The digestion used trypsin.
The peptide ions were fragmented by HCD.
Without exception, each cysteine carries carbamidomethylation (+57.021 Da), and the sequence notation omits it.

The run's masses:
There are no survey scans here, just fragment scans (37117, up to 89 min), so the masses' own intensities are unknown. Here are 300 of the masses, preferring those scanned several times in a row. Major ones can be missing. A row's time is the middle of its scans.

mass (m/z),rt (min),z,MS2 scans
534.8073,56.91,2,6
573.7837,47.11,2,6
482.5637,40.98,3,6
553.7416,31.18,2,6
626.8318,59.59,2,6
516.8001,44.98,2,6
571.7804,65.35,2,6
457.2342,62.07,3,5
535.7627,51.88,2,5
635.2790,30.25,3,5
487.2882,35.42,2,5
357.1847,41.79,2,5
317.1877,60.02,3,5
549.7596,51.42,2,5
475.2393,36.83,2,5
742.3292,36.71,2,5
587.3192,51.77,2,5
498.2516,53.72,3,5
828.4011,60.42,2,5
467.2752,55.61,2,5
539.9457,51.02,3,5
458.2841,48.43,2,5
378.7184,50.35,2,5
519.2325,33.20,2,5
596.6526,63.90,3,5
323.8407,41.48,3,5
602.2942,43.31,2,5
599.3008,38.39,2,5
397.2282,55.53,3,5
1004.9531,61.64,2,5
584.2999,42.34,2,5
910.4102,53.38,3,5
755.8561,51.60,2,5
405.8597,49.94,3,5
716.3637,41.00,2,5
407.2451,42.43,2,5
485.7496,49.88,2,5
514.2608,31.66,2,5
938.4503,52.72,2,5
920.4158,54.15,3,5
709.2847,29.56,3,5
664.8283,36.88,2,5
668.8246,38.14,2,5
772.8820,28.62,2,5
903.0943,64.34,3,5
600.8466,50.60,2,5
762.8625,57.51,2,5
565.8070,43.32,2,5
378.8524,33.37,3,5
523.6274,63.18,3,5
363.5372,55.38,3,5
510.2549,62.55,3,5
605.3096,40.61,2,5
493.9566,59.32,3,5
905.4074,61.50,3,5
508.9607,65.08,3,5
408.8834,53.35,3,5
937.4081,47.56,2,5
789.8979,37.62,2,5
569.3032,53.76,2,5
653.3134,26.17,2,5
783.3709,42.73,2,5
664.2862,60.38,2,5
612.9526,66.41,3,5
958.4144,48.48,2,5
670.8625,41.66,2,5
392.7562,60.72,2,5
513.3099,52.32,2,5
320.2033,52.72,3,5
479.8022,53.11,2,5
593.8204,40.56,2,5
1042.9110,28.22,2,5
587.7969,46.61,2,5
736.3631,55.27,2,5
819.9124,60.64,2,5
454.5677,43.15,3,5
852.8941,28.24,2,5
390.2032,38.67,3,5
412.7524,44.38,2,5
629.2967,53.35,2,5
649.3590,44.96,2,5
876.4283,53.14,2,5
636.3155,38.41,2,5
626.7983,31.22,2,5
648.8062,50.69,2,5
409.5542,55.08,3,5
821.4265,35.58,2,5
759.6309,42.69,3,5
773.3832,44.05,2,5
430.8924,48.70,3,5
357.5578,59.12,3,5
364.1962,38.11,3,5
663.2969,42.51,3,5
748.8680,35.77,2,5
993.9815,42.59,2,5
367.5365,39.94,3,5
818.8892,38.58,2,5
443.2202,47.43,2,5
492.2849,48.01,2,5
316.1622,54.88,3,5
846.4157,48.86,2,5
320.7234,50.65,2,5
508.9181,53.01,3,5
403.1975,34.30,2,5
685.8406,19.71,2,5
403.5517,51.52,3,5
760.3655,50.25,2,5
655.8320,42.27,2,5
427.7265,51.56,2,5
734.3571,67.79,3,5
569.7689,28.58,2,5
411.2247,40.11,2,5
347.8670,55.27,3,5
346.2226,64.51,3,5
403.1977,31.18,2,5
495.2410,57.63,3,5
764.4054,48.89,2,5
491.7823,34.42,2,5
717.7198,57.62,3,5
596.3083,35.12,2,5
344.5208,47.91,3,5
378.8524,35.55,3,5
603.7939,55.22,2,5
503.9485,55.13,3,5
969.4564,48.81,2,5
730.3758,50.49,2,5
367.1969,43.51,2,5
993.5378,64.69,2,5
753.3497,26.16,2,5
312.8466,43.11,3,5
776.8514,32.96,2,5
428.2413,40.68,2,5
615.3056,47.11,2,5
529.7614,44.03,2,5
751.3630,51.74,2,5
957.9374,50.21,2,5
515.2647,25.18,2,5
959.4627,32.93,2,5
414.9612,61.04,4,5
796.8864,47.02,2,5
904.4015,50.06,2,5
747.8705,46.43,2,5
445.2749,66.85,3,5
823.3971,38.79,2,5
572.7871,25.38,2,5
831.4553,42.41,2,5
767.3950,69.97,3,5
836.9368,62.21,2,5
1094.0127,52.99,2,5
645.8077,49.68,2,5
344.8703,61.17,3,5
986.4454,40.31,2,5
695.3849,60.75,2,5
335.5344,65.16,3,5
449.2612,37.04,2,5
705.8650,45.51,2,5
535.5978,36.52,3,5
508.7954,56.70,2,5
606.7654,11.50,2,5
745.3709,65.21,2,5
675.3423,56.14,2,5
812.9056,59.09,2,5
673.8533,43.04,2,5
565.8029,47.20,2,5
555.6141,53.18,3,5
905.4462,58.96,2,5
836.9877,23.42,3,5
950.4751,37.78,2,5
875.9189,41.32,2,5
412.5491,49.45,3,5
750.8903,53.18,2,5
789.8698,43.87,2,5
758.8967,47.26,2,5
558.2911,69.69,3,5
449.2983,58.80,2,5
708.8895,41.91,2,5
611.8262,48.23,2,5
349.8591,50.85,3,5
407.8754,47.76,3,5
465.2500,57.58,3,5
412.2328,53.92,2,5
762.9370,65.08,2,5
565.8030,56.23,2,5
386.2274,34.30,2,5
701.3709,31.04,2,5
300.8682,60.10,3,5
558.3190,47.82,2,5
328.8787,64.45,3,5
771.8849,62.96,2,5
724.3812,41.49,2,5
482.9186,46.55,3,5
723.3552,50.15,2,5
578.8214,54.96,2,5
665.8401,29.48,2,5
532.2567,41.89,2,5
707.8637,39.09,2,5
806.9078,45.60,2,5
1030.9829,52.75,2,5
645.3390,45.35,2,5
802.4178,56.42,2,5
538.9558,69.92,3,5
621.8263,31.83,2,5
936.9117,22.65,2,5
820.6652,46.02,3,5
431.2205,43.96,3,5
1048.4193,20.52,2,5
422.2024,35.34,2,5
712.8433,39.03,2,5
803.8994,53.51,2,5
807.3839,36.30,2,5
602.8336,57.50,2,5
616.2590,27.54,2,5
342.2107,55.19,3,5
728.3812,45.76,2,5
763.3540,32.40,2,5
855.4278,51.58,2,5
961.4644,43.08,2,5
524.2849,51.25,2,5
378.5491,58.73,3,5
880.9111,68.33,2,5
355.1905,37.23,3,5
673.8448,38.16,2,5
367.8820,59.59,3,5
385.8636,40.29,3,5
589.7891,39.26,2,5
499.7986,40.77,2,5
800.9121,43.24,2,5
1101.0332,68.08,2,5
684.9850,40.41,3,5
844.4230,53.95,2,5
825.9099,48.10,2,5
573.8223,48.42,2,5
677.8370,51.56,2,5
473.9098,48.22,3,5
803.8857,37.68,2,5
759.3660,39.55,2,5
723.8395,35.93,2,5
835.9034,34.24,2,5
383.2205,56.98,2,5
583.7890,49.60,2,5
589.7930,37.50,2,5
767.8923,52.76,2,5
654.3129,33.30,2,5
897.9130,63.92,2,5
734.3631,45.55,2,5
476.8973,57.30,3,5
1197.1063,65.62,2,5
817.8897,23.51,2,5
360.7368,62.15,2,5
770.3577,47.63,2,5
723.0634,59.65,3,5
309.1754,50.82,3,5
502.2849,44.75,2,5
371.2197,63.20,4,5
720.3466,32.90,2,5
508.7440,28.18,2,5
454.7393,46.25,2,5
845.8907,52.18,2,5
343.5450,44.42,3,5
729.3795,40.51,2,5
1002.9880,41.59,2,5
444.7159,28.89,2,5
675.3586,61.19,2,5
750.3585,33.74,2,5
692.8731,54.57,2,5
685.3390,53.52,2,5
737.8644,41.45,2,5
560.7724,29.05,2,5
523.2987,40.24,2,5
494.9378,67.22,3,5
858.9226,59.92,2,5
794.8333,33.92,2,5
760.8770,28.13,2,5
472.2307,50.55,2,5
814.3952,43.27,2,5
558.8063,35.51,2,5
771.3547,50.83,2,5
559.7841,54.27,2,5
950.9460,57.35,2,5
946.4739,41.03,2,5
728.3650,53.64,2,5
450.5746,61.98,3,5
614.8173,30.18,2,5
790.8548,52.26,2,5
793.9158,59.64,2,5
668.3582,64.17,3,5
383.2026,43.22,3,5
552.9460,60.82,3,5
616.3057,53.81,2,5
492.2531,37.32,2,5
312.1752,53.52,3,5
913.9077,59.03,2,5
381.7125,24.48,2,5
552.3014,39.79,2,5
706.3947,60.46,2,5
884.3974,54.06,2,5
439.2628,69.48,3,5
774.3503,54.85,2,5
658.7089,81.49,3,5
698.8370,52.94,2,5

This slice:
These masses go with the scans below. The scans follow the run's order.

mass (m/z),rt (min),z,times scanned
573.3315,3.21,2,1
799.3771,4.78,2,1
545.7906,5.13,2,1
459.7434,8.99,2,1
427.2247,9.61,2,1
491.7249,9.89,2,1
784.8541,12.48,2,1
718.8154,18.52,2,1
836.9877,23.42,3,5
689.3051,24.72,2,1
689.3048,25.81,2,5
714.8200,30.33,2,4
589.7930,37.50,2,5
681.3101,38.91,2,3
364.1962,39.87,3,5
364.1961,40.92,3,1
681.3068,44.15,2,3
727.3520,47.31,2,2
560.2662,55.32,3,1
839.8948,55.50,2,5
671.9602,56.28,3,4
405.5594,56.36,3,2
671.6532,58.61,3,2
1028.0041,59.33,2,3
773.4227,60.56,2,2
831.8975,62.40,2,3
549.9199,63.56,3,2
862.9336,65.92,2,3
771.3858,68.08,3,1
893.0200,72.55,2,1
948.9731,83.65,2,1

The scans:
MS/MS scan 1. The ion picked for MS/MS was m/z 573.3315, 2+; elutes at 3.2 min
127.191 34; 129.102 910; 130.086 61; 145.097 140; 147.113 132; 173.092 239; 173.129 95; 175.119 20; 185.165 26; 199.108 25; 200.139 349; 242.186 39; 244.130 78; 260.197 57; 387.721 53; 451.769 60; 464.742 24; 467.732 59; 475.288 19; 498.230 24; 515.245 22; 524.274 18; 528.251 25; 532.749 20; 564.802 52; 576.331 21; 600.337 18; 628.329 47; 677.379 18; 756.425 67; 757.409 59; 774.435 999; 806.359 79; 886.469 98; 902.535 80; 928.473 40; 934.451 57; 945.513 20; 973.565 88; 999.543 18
Assignments:
y1 +K	147.113
y2 +L	260.197
y4 +TN	475.288
y5 +T	576.331
y6 +T	677.379
y7 +P	774.435
y7++	387.721
y8 +K	902.535
y8++	451.769
y9 +A	973.565
b2 +TA	173.092
b3 +A	244.130
b9	886.469
b10 +L	999.543
y1-H2O	129.102
y1-NH3	130.086
y2-H2O	242.186
y7-H2O	756.425
y7-NH3	757.409
a2	145.097
internal PT	199.108
internal AK	200.139
internal PTTTN	515.245
internal PTTTNL	628.329
Proposed peptide: TAAKPTTTNLK
ID confidence: almost certain, 99%

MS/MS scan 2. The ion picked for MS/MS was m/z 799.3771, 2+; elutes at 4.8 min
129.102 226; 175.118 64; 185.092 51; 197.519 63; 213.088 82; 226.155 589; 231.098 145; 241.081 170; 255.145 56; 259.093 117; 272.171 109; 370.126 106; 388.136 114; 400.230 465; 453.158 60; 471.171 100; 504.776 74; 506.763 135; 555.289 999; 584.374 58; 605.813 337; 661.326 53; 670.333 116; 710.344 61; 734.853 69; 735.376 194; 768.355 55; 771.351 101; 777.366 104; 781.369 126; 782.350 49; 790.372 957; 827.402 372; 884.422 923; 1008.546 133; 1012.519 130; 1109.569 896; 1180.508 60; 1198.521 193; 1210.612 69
Assignments:
y1 +R	175.118
y2 +P	272.171
y3 +Q	400.230
y7	827.402
y8 +G	884.422
y9 +K	1012.519
y9++	506.763
y10 +P	1109.569
y10++	555.289
y11 +T	1210.612
y11++	605.813
y12++ +E	670.333
y13++ +E	734.853
b2 +EE	259.093
b3 +E	388.136
b7	771.351
b11	1198.521
y2-NH3	255.145
y12-H2O++	661.326
b2-H2O	241.081
b3-H2O	370.126
b4-H2O	471.171
b11-H2O	1180.508
a2	231.098
precursor-H2O++	790.372
internal PK	226.155
Proposed peptide: EEETPKGPTNDQPR
ID confidence: almost certain, 99%

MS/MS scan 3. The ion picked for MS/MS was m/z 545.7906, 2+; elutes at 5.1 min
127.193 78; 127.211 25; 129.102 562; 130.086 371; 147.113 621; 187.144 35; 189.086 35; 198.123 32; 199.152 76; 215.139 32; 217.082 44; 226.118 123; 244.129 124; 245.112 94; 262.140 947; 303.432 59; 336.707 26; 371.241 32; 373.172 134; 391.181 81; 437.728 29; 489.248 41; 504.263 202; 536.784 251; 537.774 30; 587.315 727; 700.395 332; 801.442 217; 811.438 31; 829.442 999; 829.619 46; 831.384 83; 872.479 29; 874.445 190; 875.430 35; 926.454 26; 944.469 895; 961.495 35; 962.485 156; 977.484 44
Assignments:
y1 +K	147.113
y2 +D	262.140
y3 +E	391.181
y4 +I	504.263
y8	977.484
y8++	489.248
b2 +IT	215.139
b3 +R	371.241
b5 +TD	587.315
b6 +I	700.395
b7 +E	829.442
b8 +D	944.469
y1-H2O	129.102
y1-NH3	130.086
y2-H2O	244.129
y2-NH3	245.112
y3-H2O	373.172
b7-H2O	811.438
b8-H2O	926.454
a2	187.144
a7	801.442
precursor-H2O++	536.784
internal TD-CO	189.086
internal TD	217.082
Proposed peptide: ITRTDIEDK
ID confidence: almost certain, 99%

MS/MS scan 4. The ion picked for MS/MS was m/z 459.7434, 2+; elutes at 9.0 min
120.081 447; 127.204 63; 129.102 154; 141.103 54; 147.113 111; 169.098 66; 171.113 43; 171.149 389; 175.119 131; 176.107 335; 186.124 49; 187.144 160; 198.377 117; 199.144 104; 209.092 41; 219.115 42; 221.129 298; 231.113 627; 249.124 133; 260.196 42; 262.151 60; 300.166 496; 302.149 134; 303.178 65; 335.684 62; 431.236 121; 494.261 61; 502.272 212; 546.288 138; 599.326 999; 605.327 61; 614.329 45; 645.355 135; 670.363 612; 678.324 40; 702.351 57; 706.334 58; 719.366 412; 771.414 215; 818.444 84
Assignments:
y1 +R	175.119
y3 +GA	303.178
y4 +Q	431.236
y5 +A	502.272
y6 +P	599.326
y6++	300.166
y7 +A	670.363
y7++	335.684
y8 +T	771.414
b2 +FT	249.124
b2-H2O	231.113
b3-H2O	302.149
a2	221.129
internal AP-CO	141.103
internal AP	169.098
imm F	120.081
Proposed peptide: FTAPAQGAR
ID confidence: almost certain, 99%

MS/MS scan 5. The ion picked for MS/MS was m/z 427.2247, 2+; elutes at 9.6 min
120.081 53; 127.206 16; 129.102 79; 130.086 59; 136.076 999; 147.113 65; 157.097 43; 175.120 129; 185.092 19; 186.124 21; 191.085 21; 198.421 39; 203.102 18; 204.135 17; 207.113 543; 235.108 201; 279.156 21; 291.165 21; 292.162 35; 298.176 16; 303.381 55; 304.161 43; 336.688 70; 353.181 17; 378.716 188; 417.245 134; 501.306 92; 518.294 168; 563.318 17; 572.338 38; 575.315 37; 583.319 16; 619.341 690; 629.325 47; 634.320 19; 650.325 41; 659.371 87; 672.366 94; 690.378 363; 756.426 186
Assignments:
y1 +R	175.120
y2 +E	304.161
y3 +L	417.245
y4 +T	518.294
y5 +T	619.341
y6 +A	690.378
b2 +YA	235.108
y6-H2O	672.366
y6-H2O++	336.688
a2	207.113
internal TT-H2O	185.092
internal TT	203.102
imm Y	136.076
Proposed peptide: YATTLER
ID confidence: almost certain, 99%

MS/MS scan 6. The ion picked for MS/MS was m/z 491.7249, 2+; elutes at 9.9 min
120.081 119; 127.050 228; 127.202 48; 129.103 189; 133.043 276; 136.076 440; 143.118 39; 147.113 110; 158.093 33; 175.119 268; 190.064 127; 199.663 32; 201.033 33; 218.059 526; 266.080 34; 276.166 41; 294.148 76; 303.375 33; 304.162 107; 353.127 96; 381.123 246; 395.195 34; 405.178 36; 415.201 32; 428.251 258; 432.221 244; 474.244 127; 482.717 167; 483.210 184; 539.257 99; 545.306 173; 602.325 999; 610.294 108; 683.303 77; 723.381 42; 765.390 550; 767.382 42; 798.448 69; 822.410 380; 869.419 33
Assignments:
y1 +R	175.119
y2 +E	304.162
y3 +Q	432.221
y4 +I	545.306
y5 +G	602.325
y6 +Y	765.390
y7 +G	822.410
b2 +CG	218.059
b3 +Y	381.123
y1-NH3	158.093
a1	133.043
a2	190.064
a3	353.127
precursor-H2O++	482.717
precursor-NH3++	483.210
imm Y	136.076
Proposed peptide: CGYGIQER
ID confidence: almost certain, 99%

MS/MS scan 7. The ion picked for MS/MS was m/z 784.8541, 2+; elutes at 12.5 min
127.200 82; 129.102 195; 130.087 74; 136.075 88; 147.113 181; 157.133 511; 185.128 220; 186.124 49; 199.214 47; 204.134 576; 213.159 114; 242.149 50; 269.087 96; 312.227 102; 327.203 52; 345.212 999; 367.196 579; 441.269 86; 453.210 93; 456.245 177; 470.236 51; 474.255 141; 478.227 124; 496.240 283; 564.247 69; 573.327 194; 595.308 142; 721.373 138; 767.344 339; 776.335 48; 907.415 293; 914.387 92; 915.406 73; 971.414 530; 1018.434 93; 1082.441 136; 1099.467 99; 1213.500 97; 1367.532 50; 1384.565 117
Assignments:
y1 +K	147.113
y2 +G	204.134
y3 +Y	367.196
y4 +E	496.240
y5 +V	595.308
y7 +GD	767.344
y8 +M(ox)	914.387
y9 +G	971.414
y10 +Q	1099.467
y11 +N	1213.500
y13 +GN	1384.565
b2 +AI	185.128
b3 +G	242.149
b5 +NN	470.236
y1-H2O	129.102
y1-NH3	130.087
y2-H2O	186.124
y4-H2O	478.227
y9-CH4SO	907.415
y10-NH3	1082.441
y13-NH3	1367.532
b5-NH3	453.210
a2	157.133
precursor-NH3++	776.335
imm Y	136.075
Proposed peptide: AIGNNQGM(ox)GDVEYGK
ID confidence: almost certain, 99%

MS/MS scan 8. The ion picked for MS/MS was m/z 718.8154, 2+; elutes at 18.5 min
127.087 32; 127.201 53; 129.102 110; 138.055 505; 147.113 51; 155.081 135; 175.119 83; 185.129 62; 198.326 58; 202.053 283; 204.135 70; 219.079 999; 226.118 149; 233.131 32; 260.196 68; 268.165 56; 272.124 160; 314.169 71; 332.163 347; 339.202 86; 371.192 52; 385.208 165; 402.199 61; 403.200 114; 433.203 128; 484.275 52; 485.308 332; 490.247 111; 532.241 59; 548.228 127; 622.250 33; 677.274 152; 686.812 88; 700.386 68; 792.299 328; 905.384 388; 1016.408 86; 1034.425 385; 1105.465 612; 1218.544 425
Assignments:
y1 +K	147.113
y2 +G	204.135
y4 +ND	433.203
y5 +D	548.228
y6 +E	677.274
y7 +D	792.299
y8 +I	905.384
y9 +E	1034.425
y10 +A	1105.465
y11 +I	1218.544
b2 +AM(ox)	219.079
b3 +I	332.163
b4 +A	403.200
b5 +E	532.241
y1-H2O	129.102
y9-H2O	1016.408
b2-CH4SO	155.081
b3-CH4SO	268.165
b4-CH4SO	339.202
precursor-CH4SO++	686.812
internal IA	185.129
internal IAE	314.169
Proposed peptide: AM(ox)IAEIDEDNDGK
ID confidence: almost certain, 99%

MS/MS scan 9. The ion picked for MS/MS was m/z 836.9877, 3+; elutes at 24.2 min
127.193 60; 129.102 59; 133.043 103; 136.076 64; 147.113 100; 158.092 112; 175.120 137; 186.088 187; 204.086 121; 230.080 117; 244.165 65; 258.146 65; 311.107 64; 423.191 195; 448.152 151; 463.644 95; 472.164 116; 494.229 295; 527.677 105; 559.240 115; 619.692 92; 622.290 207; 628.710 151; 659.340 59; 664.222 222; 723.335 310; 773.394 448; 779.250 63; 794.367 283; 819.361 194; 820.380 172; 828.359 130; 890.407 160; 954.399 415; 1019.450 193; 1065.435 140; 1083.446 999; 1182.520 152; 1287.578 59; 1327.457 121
Assignments:
y1 +K	147.113
y3 +M(ox)E	423.191
y4 +A	494.229
y5 +Q	622.290
y6 +T	723.335
y7 +A	794.367
y8 +C	954.399
y9 +E	1083.446
y10 +V	1182.520
b2 +NA	186.088
b12	1327.457
y1-H2O	129.102
y2-H2O	258.146
y6-CH4SO	659.340
y8-CH4SO	890.407
y9-CH4SO	1019.450
y9-H2O	1065.435
a2	158.092
imm C(cam)	133.043
Proposed peptide: NADMSEDM(diox)QSDAVECATQAM(ox)EK
ID confidence: less likely, 20%
Close rivals: NADM(diox)SEDMQSDAVECATQAM(ox)EK [less likely, 15%]
The site of the modification is ambiguous.

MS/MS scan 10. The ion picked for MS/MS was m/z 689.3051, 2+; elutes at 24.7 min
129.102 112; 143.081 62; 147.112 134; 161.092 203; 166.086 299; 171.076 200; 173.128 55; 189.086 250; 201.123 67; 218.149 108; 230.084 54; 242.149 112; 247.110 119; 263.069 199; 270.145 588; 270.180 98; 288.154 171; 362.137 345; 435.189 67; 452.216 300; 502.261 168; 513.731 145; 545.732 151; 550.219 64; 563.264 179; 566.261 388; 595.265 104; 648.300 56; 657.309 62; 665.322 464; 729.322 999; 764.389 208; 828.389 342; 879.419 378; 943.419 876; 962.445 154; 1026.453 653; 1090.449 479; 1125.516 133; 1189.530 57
Assignments:
y1 +K	147.112
y2 +A	218.149
y4 +SM(ox)	452.216
y5 +N	566.261
y6 +Y	729.322
y7 +V	828.389
y8 +D	943.419
y9 +M(ox)	1090.449
y9++	545.732
y10 +V	1189.530
y10++	595.265
b2 +ST	189.086
b3 +V	288.154
b4 +M(ox)	435.189
b5 +D	550.219
y1-H2O	129.102
y2-NH3	201.123
y5-CH4SO	502.261
y6-CH4SO	665.322
y7-CH4SO	764.389
y8-CH4SO	879.419
y9-CH4SO	1026.453
y9-CH4SO++	513.731
y10-CH4SO	1125.516
y10-CH4SO++	563.264
b2-H2O	171.076
b3-H2O	270.145
a2	161.092
internal VM(ox)	247.110
internal M(ox)D	263.069
internal VM(ox)D	362.137
Proposed peptide: STVM(ox)DVYNSM(ox)AK
ID confidence: almost certain, 99%

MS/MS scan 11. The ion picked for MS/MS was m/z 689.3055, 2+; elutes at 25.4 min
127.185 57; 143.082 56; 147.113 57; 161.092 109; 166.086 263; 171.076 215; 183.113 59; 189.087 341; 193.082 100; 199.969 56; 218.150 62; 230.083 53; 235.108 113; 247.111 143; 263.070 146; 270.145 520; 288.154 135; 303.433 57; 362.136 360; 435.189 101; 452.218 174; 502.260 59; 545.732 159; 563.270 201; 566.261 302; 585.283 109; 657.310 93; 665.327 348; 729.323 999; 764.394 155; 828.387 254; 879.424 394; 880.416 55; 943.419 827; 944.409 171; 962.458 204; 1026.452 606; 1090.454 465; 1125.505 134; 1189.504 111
Same precursor as scan 10. The peaks in common include that scan's y2, y4, y5, y6, y7, y8, y9 and y9++.
Assignments:
y1 +K	147.113
y2 +A	218.150
y4 +SM(ox)	452.218
y5 +N	566.261
y6 +Y	729.323
y7 +V	828.387
y8 +D	943.419
y9 +M(ox)	1090.454
y9++	545.732
b2 +ST	189.087
b3 +V	288.154
b4 +M(ox)	435.189
y5-CH4SO	502.260
y6-CH4SO	665.327
y7-CH4SO	764.394
y8-CH4SO	879.424
y9-CH4SO	1026.452
b2-H2O	171.076
b3-H2O	270.145
b6-CH4SO	585.283
a2	161.092
internal VM(ox)	247.111
internal M(ox)D	263.070
internal VM(ox)D	362.136
Proposed peptide: STVM(ox)DVYNSM(ox)AK
ID confidence: almost certain, 99%

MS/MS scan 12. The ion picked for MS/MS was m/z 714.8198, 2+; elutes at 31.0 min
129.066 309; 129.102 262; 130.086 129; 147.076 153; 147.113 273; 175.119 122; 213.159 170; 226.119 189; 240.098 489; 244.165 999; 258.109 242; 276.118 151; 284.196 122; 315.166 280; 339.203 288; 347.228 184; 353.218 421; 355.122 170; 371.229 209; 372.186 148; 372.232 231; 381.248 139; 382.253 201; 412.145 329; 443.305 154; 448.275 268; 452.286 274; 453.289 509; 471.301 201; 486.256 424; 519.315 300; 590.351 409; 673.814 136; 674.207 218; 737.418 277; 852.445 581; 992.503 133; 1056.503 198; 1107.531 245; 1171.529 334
Assignments:
y1 +K	147.113
y3 +TV	347.228
y4 +T	448.275
y5 +A	519.315
y6 +A	590.351
y7 +F	737.418
y8 +D	852.445
y10 +GM(ox)	1056.503
y11 +D	1171.529
b2 +EQ	258.109
y1-H2O	129.102
y1-NH3	130.086
y10-CH4SO	992.503
y11-CH4SO	1107.531
b2-H2O	240.098
b3-H2O	355.122
b4-H2O	412.145
b6-H2O	674.207
Proposed peptide: EQDGM(ox)DFAATTVK
ID confidence: almost certain, 99%

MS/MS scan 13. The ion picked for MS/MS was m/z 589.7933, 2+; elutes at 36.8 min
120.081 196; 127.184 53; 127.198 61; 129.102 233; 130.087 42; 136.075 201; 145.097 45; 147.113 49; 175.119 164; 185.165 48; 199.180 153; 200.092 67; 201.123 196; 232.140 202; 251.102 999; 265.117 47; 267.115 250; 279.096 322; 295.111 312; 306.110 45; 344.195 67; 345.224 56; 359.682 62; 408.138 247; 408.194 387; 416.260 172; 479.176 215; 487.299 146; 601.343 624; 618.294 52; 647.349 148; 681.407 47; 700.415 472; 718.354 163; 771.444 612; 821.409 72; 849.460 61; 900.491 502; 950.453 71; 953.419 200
Assignments:
y1 +R	175.119
y2 +G	232.140
y3 +L	345.224
y4 +A	416.260
y5 +A	487.299
y6 +N	601.343
y7 +V	700.415
y8 +A	771.444
y9 +E	900.491
b2 +DY	279.096
b3 +E	408.138
b4 +A	479.176
a2	251.102
imm Y	136.075
Proposed peptide: DYEAVNAALGR
ID confidence: about even, 50%
Close rivals: DYEAVNAAIGR [about even, 50%]
Mass alone cannot separate the I and L versions.

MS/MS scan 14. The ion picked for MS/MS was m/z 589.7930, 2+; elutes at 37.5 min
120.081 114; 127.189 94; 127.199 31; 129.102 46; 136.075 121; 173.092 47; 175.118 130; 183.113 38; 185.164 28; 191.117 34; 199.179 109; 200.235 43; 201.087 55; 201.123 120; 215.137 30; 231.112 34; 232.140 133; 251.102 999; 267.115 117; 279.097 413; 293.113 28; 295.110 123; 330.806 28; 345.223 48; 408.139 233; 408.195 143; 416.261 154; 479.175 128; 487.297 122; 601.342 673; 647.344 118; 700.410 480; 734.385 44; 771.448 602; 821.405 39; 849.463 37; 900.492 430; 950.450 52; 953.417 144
Assignments:
y1 +R	175.118
y2 +G	232.140
y3 +L	345.223
y4 +A	416.261
y5 +A	487.297
y6 +N	601.342
y7 +V	700.410
y8 +A	771.448
y9 +E	900.492
b2 +DY	279.097
b3 +E	408.139
b4 +A	479.175
a2	251.102
internal EA-CO	173.092
internal EA	201.087
internal YE	293.113
imm Y	136.075
Proposed peptide: DYEAVNAALGR
ID confidence: about even, 50%
Close rivals: DYEAVNAAIGR [about even, 50%]
Mass alone cannot separate the I and L versions.

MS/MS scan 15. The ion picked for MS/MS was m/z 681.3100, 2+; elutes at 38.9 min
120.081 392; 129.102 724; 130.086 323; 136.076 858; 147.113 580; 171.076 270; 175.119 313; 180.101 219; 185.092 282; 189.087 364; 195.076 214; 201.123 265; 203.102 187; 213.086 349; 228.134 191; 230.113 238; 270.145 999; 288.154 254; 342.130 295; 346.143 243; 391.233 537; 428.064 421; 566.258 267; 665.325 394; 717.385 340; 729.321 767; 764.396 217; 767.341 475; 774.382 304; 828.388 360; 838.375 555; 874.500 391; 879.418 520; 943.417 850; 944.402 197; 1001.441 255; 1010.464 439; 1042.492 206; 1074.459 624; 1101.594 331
Compared with scan 10, the neutral mass is about 15.99 Da lighter. Shared peaks include that scan's b2, b3, y1, y5, y6, y7 and y8. Shifted by that mass: that scan's y9 to 1074.459.
Assignments:
y1 +K	147.113
y5	566.258
y6 +Y	729.321
y7 +V	828.388
y8 +D	943.417
y9 +M	1074.459
b2 +ST	189.087
b3 +V	288.154
y1-H2O	129.102
y1-NH3	130.086
y2-NH3	201.123
y6-CH4SO	665.325
y7-CH4SO	764.396
y8-CH4SO	879.418
y9-CH4SO	1010.464
b2-H2O	171.076
b3-H2O	270.145
internal VMD	346.143
imm Y	136.076
Proposed peptide: STVMDVYNSM(ox)AK
ID confidence: almost certain, 99%

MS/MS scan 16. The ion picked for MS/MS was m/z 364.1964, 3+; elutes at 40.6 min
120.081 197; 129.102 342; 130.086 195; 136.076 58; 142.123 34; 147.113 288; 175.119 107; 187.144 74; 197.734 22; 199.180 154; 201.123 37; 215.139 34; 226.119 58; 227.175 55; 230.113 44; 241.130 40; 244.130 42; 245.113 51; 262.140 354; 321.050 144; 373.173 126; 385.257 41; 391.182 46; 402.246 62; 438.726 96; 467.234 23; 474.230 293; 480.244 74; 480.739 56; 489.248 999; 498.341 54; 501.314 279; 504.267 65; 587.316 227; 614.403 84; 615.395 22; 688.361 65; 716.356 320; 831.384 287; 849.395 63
The same neutral mass as scan 3, at another charge, but 35 min later. Recurring here: that scan's b2, b5, y1, y2, y3, y4 and y8++.
Assignments:
y1 +K	147.113
y2 +D	262.140
y3 +E	391.182
y4 +I	504.267
y7++ +RTD	438.726
y8++ +T	489.248
b2 +IT	215.139
b5 +RTD	587.316
y1-H2O	129.102
y1-NH3	130.086
y2-H2O	244.130
y2-NH3	245.113
y3-H2O	373.173
y8-H2O++	480.244
y8-NH3++	480.739
a2	187.144
internal TRTD	474.230
Proposed peptide: ITRTDIEDK
ID confidence: almost certain, 99%

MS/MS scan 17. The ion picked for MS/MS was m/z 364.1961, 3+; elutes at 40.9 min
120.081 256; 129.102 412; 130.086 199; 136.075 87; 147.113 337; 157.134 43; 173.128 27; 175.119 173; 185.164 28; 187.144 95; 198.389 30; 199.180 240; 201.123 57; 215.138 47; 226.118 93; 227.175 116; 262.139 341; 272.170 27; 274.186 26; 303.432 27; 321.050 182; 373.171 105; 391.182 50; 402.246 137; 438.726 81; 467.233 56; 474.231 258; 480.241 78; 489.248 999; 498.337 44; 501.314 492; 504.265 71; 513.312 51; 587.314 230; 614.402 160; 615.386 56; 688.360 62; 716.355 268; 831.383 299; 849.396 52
The same neutral mass as scan 3, in a different charge state, but 36 min later. Shared peaks include scan 3's b2, b5, y1, y2, y3, y4 and y8++.
Assignments:
y1 +K	147.113
y2 +D	262.139
y3 +E	391.182
y4 +I	504.265
y7++ +RTD	438.726
y8++ +T	489.248
b2 +IT	215.138
b5 +RTD	587.314
y1-H2O	129.102
y1-NH3	130.086
y3-H2O	373.171
y8-H2O++	480.241
a2	187.144
internal TRTD	474.231
Proposed peptide: ITRTDIEDK
ID confidence: almost certain, 99%

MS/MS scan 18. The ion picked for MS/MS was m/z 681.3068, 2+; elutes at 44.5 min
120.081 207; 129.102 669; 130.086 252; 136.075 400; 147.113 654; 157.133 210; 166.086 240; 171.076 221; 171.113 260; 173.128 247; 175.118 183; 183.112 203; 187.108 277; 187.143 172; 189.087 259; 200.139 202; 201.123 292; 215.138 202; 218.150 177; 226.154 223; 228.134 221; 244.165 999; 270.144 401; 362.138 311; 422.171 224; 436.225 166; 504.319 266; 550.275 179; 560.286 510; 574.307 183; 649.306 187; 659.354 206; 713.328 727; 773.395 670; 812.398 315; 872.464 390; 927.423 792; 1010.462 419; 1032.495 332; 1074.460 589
The same precursor as scan 15, but 6 min later. A modification may sit on another residue here, which would move the fragments between the two sites. Shared peaks include scan 15's b2, y1 and y9.
Assignments:
y1 +K	147.113
y2 +A	218.150
y4 +SM	436.225
y6 +YN	713.328
y7 +V	812.398
y8 +D	927.423
y9 +M(ox)	1074.460
b2 +ST	189.087
y1-H2O	129.102
y1-NH3	130.086
y2-H2O	200.139
y2-NH3	201.123
y9-CH4SO	1010.462
b2-H2O	171.076
b3-H2O	270.144
precursor-CH4SO++	649.306
internal VM(ox)D	362.138
imm Y	136.075
Proposed peptide: STVM(ox)DVYNSMAK
ID confidence: almost certain, 99%

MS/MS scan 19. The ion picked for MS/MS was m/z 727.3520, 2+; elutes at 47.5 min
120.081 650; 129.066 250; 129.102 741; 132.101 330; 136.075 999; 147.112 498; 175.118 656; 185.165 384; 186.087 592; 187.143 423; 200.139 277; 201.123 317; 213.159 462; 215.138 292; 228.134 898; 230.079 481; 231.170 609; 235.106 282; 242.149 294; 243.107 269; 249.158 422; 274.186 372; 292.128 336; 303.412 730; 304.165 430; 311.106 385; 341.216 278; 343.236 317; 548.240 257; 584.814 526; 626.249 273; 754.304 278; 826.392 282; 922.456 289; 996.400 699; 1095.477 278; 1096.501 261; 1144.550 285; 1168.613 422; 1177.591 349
Assignments:
y1 +L	132.101
y2 +V	231.170
b2 +YM(ox)	311.106
b5 +SLD	626.249
b6 +Q	754.304
b9 +GGQ	996.400
b10 +V	1095.477
y2-H2O	213.159
y3-H2O	341.216
internal QGG	243.107
imm Y	136.075
Proposed peptide: YM(ox)SLDQGGQVQVL
ID confidence: almost certain, 99%

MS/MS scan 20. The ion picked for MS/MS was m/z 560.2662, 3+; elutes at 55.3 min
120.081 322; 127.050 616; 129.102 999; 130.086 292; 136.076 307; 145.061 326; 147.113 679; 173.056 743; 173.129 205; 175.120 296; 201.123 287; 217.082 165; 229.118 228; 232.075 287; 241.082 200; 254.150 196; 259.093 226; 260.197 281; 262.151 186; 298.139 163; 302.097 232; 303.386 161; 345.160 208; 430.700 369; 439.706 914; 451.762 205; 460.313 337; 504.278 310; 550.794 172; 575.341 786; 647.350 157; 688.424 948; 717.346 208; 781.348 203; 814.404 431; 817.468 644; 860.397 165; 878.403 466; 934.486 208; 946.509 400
Assignments:
y1 +R	175.120
y7	781.348
y8 +P	878.403
y8++	439.706
b2 +AC	232.075
b3 +L	345.160
y8-CH4SO	814.404
y8-H2O	860.397
y8-H2O++	430.700
Proposed peptide: ACLVDLEPGTM(ox)DSVR
ID confidence: highly likely, 90%

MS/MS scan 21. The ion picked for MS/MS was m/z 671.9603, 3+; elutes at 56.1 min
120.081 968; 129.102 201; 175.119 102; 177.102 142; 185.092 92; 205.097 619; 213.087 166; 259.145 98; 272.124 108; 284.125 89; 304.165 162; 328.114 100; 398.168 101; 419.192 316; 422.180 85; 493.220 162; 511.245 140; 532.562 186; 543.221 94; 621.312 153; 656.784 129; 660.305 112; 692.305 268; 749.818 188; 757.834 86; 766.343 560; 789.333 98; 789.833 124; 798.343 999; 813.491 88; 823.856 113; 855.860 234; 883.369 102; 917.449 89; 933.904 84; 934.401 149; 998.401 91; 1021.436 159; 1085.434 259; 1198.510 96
Assignments:
y1 +R	175.119
y3 +CS	422.180
y4 +A	493.220
y5 +K	621.312
y7 +M(ox)D	883.369
y8 +D	998.401
y9 +S	1085.434
y9++	543.221
y10 +L	1198.510
y11++ +N	656.784
y12++ +A	692.305
y13++ +D	749.818
y14++ +P	798.343
y15++ +D	855.860
y17++ +GV	933.904
b2 +FG	205.097
b3 +V	304.165
b4 +D	419.192
y8-CH4SO	934.401
y9-CH4SO	1021.436
y12-CH4SO++	660.305
y14-CH4SO++	766.343
y14-H2O++	789.333
y14-NH3++	789.833
y15-CH4SO++	823.856
a2	177.102
internal DP-CO	185.092
internal DP	213.087
internal GVD	272.124
internal PDA	284.125
internal DPD	328.114
internal PDAN	398.168
imm F	120.081
Proposed peptide: FGVDPDANLSDM(ox)DKACSR
ID confidence: almost certain, 99%

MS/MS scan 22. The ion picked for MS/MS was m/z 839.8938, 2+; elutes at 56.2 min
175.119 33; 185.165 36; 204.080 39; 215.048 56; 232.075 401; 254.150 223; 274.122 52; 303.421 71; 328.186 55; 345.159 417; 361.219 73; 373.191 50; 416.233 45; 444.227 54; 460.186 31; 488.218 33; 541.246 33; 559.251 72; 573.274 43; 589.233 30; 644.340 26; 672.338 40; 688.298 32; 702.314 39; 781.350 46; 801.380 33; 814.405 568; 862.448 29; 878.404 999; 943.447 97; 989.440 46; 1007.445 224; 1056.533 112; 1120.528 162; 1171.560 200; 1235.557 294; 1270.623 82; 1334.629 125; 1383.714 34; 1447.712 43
Same neutral mass as scan 20, at another charge. Recurring here: that scan's b2, b3, y1, y7 and y8.
Assignments:
y1 +R	175.119
y3 +SV	361.219
y7	781.350
y8 +P	878.404
y9 +E	1007.445
y10 +L	1120.528
y11 +D	1235.557
y12 +V	1334.629
y13 +L	1447.712
b2 +AC	232.075
b3 +L	345.159
b4 +V	444.227
b5 +D	559.251
b6 +L	672.338
b7 +E	801.380
y8-CH4SO	814.405
y9-CH4SO	943.447
y9-H2O	989.440
y10-CH4SO	1056.533
y11-CH4SO	1171.560
y12-CH4SO	1270.623
y13-CH4SO	1383.714
b5-H2O	541.246
a2	204.080
a4	416.233
a6	644.340
internal CL	274.122
internal LVD	328.186
internal CLV	373.191
internal CLVD	488.218
Proposed peptide: ACLVDLEPGTM(ox)DSVR
ID confidence: almost certain, 99%

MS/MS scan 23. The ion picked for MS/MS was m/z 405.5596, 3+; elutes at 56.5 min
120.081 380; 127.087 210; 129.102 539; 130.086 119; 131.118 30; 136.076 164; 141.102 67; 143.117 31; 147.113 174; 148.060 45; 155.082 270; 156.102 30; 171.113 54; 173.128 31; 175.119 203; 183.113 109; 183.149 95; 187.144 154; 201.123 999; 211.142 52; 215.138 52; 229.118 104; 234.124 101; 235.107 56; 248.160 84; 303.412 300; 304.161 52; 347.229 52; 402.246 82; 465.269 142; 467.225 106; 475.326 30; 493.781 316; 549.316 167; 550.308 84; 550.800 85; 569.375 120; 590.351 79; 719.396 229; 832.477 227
Assignments:
y1 +K	147.113
y2 +T	248.160
y3 +V	347.229
y4 +K	475.326
y5 +D	590.351
y6 +E	719.396
y7 +L	832.477
y8++ +P	465.269
y9++ +G	493.781
b2 +DL	229.118
y1-H2O	129.102
y1-NH3	130.086
a2	201.123
internal GP-CO	127.087
internal LG-CO	143.117
internal GP	155.082
internal LG	171.113
Proposed peptide: DLGPLEDKVTK
ID confidence: almost certain, 99%

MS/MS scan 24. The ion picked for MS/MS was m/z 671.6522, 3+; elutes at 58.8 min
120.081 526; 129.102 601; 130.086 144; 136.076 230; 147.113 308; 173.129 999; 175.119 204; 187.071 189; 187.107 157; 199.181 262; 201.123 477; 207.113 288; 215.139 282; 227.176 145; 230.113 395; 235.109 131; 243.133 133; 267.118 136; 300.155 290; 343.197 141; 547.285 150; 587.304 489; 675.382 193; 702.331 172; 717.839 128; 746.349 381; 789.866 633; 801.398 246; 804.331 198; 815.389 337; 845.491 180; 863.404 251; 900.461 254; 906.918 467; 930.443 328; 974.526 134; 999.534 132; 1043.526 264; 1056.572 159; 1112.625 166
Assignments:
y1 +R	175.119
y5	547.285
y6 +K	675.382
y8 +GI	845.491
y9 +E	974.526
y13++	717.839
y14++ +G	746.349
y15++ +S	789.866
y16++ +F	863.404
y17++ +S	906.918
b2 +SL	201.123
a2	173.129
internal EG	187.071
internal SF-CO	207.113
internal SF	235.109
internal EGI	300.155
imm F	120.081
Proposed peptide: SLSFSGSEDEEGIKTAAER
ID confidence: almost certain, 99%

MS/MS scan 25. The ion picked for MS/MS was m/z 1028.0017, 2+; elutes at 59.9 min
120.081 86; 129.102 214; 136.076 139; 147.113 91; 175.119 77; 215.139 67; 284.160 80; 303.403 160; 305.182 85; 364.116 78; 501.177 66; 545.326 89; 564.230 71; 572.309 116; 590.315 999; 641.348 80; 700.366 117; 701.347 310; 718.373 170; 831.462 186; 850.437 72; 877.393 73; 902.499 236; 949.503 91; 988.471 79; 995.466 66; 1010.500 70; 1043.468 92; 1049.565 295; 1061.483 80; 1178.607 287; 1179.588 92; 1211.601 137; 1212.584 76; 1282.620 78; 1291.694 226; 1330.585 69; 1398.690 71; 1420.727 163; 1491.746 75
Assignments:
y1 +K	147.113
y3 +TG	305.182
y6 +PST	590.315
y7 +Q	718.373
y8 +I	831.462
y9 +A	902.499
y10 +F	1049.565
y11 +E	1178.607
y12 +L	1291.694
y13 +E	1420.727
b5	564.230
b8 +AEL	877.393
y1-H2O	129.102
y6-H2O	572.309
y7-H2O	700.366
y7-NH3	701.347
b3-H2O	284.160
internal TM(ox)D	364.116
imm F	120.081
Proposed peptide: VTTM(ox)DAELEFAIQPSTTGK
ID confidence: almost certain, 99%

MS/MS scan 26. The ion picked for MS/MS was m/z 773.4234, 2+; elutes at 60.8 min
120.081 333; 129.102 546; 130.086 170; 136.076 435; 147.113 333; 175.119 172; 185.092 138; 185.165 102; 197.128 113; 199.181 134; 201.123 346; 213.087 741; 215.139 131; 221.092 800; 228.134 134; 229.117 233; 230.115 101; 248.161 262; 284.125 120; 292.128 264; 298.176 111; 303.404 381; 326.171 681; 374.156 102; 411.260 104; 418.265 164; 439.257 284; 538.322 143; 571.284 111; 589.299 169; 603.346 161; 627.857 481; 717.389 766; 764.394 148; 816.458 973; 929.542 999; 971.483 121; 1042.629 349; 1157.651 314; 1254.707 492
Assignments:
y1 +K	147.113
y2 +T	248.161
y4 +GI	418.265
y6 +NA	603.346
y7 +N	717.389
y8 +V	816.458
y9 +L	929.542
y10 +I	1042.629
y11 +D	1157.651
y12 +P	1254.707
y12++	627.857
b2 +YG	221.092
b3 +A	292.128
y1-H2O	129.102
y1-NH3	130.086
internal PD-CO	185.092
internal IT-H2O	197.128
internal DI-CO	201.123
internal PD	213.087
internal IT	215.139
internal DI	229.117
internal APD	284.125
internal PDI	326.171
internal PDIL	439.257
internal PDILV	538.322
imm Y	136.076
Proposed peptide: YGAPDILVNNAGITK
ID confidence: highly likely, 90%

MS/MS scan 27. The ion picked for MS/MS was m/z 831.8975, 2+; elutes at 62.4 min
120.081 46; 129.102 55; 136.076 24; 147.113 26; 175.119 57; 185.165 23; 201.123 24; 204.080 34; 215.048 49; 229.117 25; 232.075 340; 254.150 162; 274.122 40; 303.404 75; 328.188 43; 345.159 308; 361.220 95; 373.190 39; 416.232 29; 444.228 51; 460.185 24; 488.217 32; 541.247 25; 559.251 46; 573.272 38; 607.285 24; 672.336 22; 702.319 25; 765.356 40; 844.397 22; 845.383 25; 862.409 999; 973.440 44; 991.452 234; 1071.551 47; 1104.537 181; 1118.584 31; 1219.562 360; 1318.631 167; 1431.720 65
Against scan 22, the neutral mass is about 15.99 Da lighter. Recurring here: scan 22's b2, b3, b4, b5, b6, y1 and y3. Shifted by that mass: that scan's y7 to 765.356, y8 to 862.409, y9 to 991.452, y10 to 1104.537, y11 to 1219.562.
Assignments:
y1 +R	175.119
y3 +SV	361.220
y5 +MD	607.285
y7 +GT	765.356
y8 +P	862.409
y9 +E	991.452
y10 +L	1104.537
y11 +D	1219.562
y12 +V	1318.631
y13 +L	1431.720
b2 +AC	232.075
b3 +L	345.159
b4 +V	444.228
b5 +D	559.251
b6 +L	672.336
y8-H2O	844.397
y8-NH3	845.383
y9-H2O	973.440
b5-H2O	541.247
a2	204.080
a4	416.232
internal DL-CO	201.123
internal DL	229.117
internal CL	274.122
internal LVD	328.188
internal CLV	373.190
internal CLVD	488.217
Proposed peptide: ACLVDLEPGTMDSVR
ID confidence: almost certain, 99%

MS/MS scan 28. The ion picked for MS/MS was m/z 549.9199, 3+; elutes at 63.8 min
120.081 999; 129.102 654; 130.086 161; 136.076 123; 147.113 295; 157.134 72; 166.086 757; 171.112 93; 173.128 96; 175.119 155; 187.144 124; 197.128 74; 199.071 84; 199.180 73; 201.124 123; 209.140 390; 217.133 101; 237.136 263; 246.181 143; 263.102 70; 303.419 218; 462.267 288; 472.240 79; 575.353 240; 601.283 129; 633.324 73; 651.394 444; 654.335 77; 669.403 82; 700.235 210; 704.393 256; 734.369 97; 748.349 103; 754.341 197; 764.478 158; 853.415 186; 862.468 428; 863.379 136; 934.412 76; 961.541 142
Assignments:
y1 +R	175.119
y4 +STV	462.267
y5 +I	575.353
y6 +E	704.393
b7	700.235
imm F	120.081
Proposed peptide: AGHDM(ox)GDPFEISTVR
ID confidence: highly likely, 90%

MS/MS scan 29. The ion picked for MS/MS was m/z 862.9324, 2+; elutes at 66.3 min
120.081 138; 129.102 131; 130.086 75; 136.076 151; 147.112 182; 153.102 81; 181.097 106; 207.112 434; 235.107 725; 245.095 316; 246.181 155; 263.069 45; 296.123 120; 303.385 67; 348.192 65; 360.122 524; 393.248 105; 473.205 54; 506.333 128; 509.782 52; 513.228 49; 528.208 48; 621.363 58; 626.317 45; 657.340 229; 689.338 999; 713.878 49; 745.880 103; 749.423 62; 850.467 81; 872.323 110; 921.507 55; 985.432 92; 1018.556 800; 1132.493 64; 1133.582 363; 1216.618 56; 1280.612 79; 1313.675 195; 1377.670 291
Assignments:
y1 +K	147.112
y2 +V	246.181
y3 +F	393.248
y4 +L	506.333
y5 +D	621.363
y6 +Q	749.423
y7 +T	850.467
y8 +A	921.507
y9 +P	1018.556
y9++	509.782
y10 +D	1133.582
y11 +M(ox)	1280.612
y12 +P	1377.670
y12++	689.338
y13++ +L	745.880
b2 +AY	235.107
b3 +L	348.192
y1-H2O	129.102
y1-NH3	130.086
y11-CH4SO	1216.618
y12-CH4SO	1313.675
y12-CH4SO++	657.340
y13-CH4SO++	713.878
a2	207.112
internal PM(ox)	245.095
internal M(ox)D	263.069
internal PM(ox)D	360.122
internal LPM(ox)D	473.205
internal PATQD	513.228
internal PM(ox)DPA	528.208
internal PATQDL	626.317
imm F	120.081
imm Y	136.076
Proposed peptide: AYLPM(ox)DPATQDLFVK
ID confidence: almost certain, 99%

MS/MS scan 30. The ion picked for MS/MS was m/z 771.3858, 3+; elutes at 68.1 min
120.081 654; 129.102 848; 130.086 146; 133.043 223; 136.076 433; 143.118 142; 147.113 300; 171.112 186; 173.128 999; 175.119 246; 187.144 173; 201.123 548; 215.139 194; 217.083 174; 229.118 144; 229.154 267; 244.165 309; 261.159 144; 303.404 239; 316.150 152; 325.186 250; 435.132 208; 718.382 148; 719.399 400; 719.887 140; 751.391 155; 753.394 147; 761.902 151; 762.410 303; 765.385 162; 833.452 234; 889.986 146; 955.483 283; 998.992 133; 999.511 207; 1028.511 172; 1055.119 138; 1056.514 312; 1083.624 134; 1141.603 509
Assignments: none
Proposed peptide: not identified

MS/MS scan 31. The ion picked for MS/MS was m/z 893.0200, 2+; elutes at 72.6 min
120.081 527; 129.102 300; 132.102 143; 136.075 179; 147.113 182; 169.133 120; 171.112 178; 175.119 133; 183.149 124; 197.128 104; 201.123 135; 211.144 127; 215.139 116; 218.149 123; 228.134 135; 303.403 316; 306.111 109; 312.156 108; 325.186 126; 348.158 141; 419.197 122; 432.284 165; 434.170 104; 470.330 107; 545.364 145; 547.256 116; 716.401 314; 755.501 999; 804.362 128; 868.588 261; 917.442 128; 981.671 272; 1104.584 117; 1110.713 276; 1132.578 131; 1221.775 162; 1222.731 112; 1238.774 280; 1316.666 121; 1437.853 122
Assignments:
y1 +K	147.113
y2 +A	218.149
y4 +TL	432.284
y5 +L	545.364
y7 +PI	755.501
y8 +I	868.588
y9 +L	981.671
y10 +E	1110.713
y11 +Q	1238.774
y13 +AQ	1437.853
b2 +IS	201.123
b3 +M(ox)	348.158
b4 +A	419.197
b5 +Q	547.256
b7 +QE	804.362
b8 +L	917.442
y1-H2O	129.102
internal IP-CO	183.149
internal LT-H2O	197.128
internal IP	211.144
internal LT	215.139
internal SM(ox)A	306.111
internal SM(ox)AQ	434.170
Proposed peptide: ISM(ox)AQQELIPILTLAK
ID confidence: about even, 45%
Close rivals: ISM(ox)AQQELIPILTIAK [about even, 45%]
Mass alone cannot separate the I and L versions.

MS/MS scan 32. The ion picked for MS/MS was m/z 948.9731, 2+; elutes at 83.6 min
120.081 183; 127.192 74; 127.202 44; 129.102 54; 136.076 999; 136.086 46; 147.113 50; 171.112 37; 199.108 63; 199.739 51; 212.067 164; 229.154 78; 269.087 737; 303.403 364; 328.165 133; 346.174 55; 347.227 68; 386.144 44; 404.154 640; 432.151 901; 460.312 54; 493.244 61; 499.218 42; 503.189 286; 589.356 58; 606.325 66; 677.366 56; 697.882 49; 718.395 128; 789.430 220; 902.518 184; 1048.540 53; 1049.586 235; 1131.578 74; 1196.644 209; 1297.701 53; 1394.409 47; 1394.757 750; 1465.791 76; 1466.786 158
Assignments:
y1 +K	147.113
y3 +TV	347.227
y4 +L	460.312
y5 +E	589.356
y6 +E	718.395
y7 +A	789.430
y8 +L	902.518
y9 +F	1049.586
y10 +F	1196.644
y11 +T	1297.701
y12 +P	1394.757
y12++	697.882
y13 +A	1465.791
b2 +N(-nh3)N	212.067
b3 +G	269.087
b4 +Y	432.151
b5 +A	503.189
y1-H2O	129.102
y2-NH3	229.154
a4	404.154
internal PT-CO	171.112
internal PT	199.108
internal PTF-H2O	328.165
internal PTF	346.174
internal PTFF	493.244
internal PTFFL	606.325
internal PTFFLA	677.366
imm F	120.081
imm Y	136.076
Proposed peptide: N(-nh3)NGYAPTFFLAEELTVK
ID confidence: less likely, 35%
Close rivals: NN(-nh3)GYAPTFFLAEELTVK [less likely, 35%]
The site of the modification is ambiguous.

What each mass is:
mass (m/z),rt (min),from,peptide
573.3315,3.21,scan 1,TAAKPTTTNLK
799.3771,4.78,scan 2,EEETPKGPTNDQPR
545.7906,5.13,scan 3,ITRTDIEDK
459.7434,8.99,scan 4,FTAPAQGAR
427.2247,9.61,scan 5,YATTLER
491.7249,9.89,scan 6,CGYGIQER
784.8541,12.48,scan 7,AIGNNQGM(ox)GDVEYGK
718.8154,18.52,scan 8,AM(ox)IAEIDEDNDGK
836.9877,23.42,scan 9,NADMSEDM(diox)QSDAVECATQAM(ox)EK (only a guess)
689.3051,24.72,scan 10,STVM(ox)DVYNSM(ox)AK
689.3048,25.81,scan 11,STVM(ox)DVYNSM(ox)AK
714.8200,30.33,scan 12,EQDGM(ox)DFAATTVK
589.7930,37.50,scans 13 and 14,DYEAVNAALGR (I or L uncertain)
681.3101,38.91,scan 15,STVMDVYNSM(ox)AK
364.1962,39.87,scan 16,ITRTDIEDK
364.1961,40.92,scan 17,ITRTDIEDK
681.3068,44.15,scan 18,STVM(ox)DVYNSMAK
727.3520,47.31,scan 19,YM(ox)SLDQGGQVQVL
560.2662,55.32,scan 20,ACLVDLEPGTM(ox)DSVR
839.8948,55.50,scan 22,ACLVDLEPGTM(ox)DSVR
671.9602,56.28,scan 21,FGVDPDANLSDM(ox)DKACSR
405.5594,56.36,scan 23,DLGPLEDKVTK
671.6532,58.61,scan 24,SLSFSGSEDEEGIKTAAER
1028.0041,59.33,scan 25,VTTM(ox)DAELEFAIQPSTTGK
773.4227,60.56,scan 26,YGAPDILVNNAGITK
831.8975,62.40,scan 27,ACLVDLEPGTMDSVR
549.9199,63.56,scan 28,AGHDM(ox)GDPFEISTVR
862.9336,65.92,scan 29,AYLPM(ox)DPATQDLFVK
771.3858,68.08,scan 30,unknown
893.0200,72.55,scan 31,ISM(ox)AQQELIPILTLAK (I or L uncertain)
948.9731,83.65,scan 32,N(-nh3)NGYAPTFFLAEELTVK (only a guess)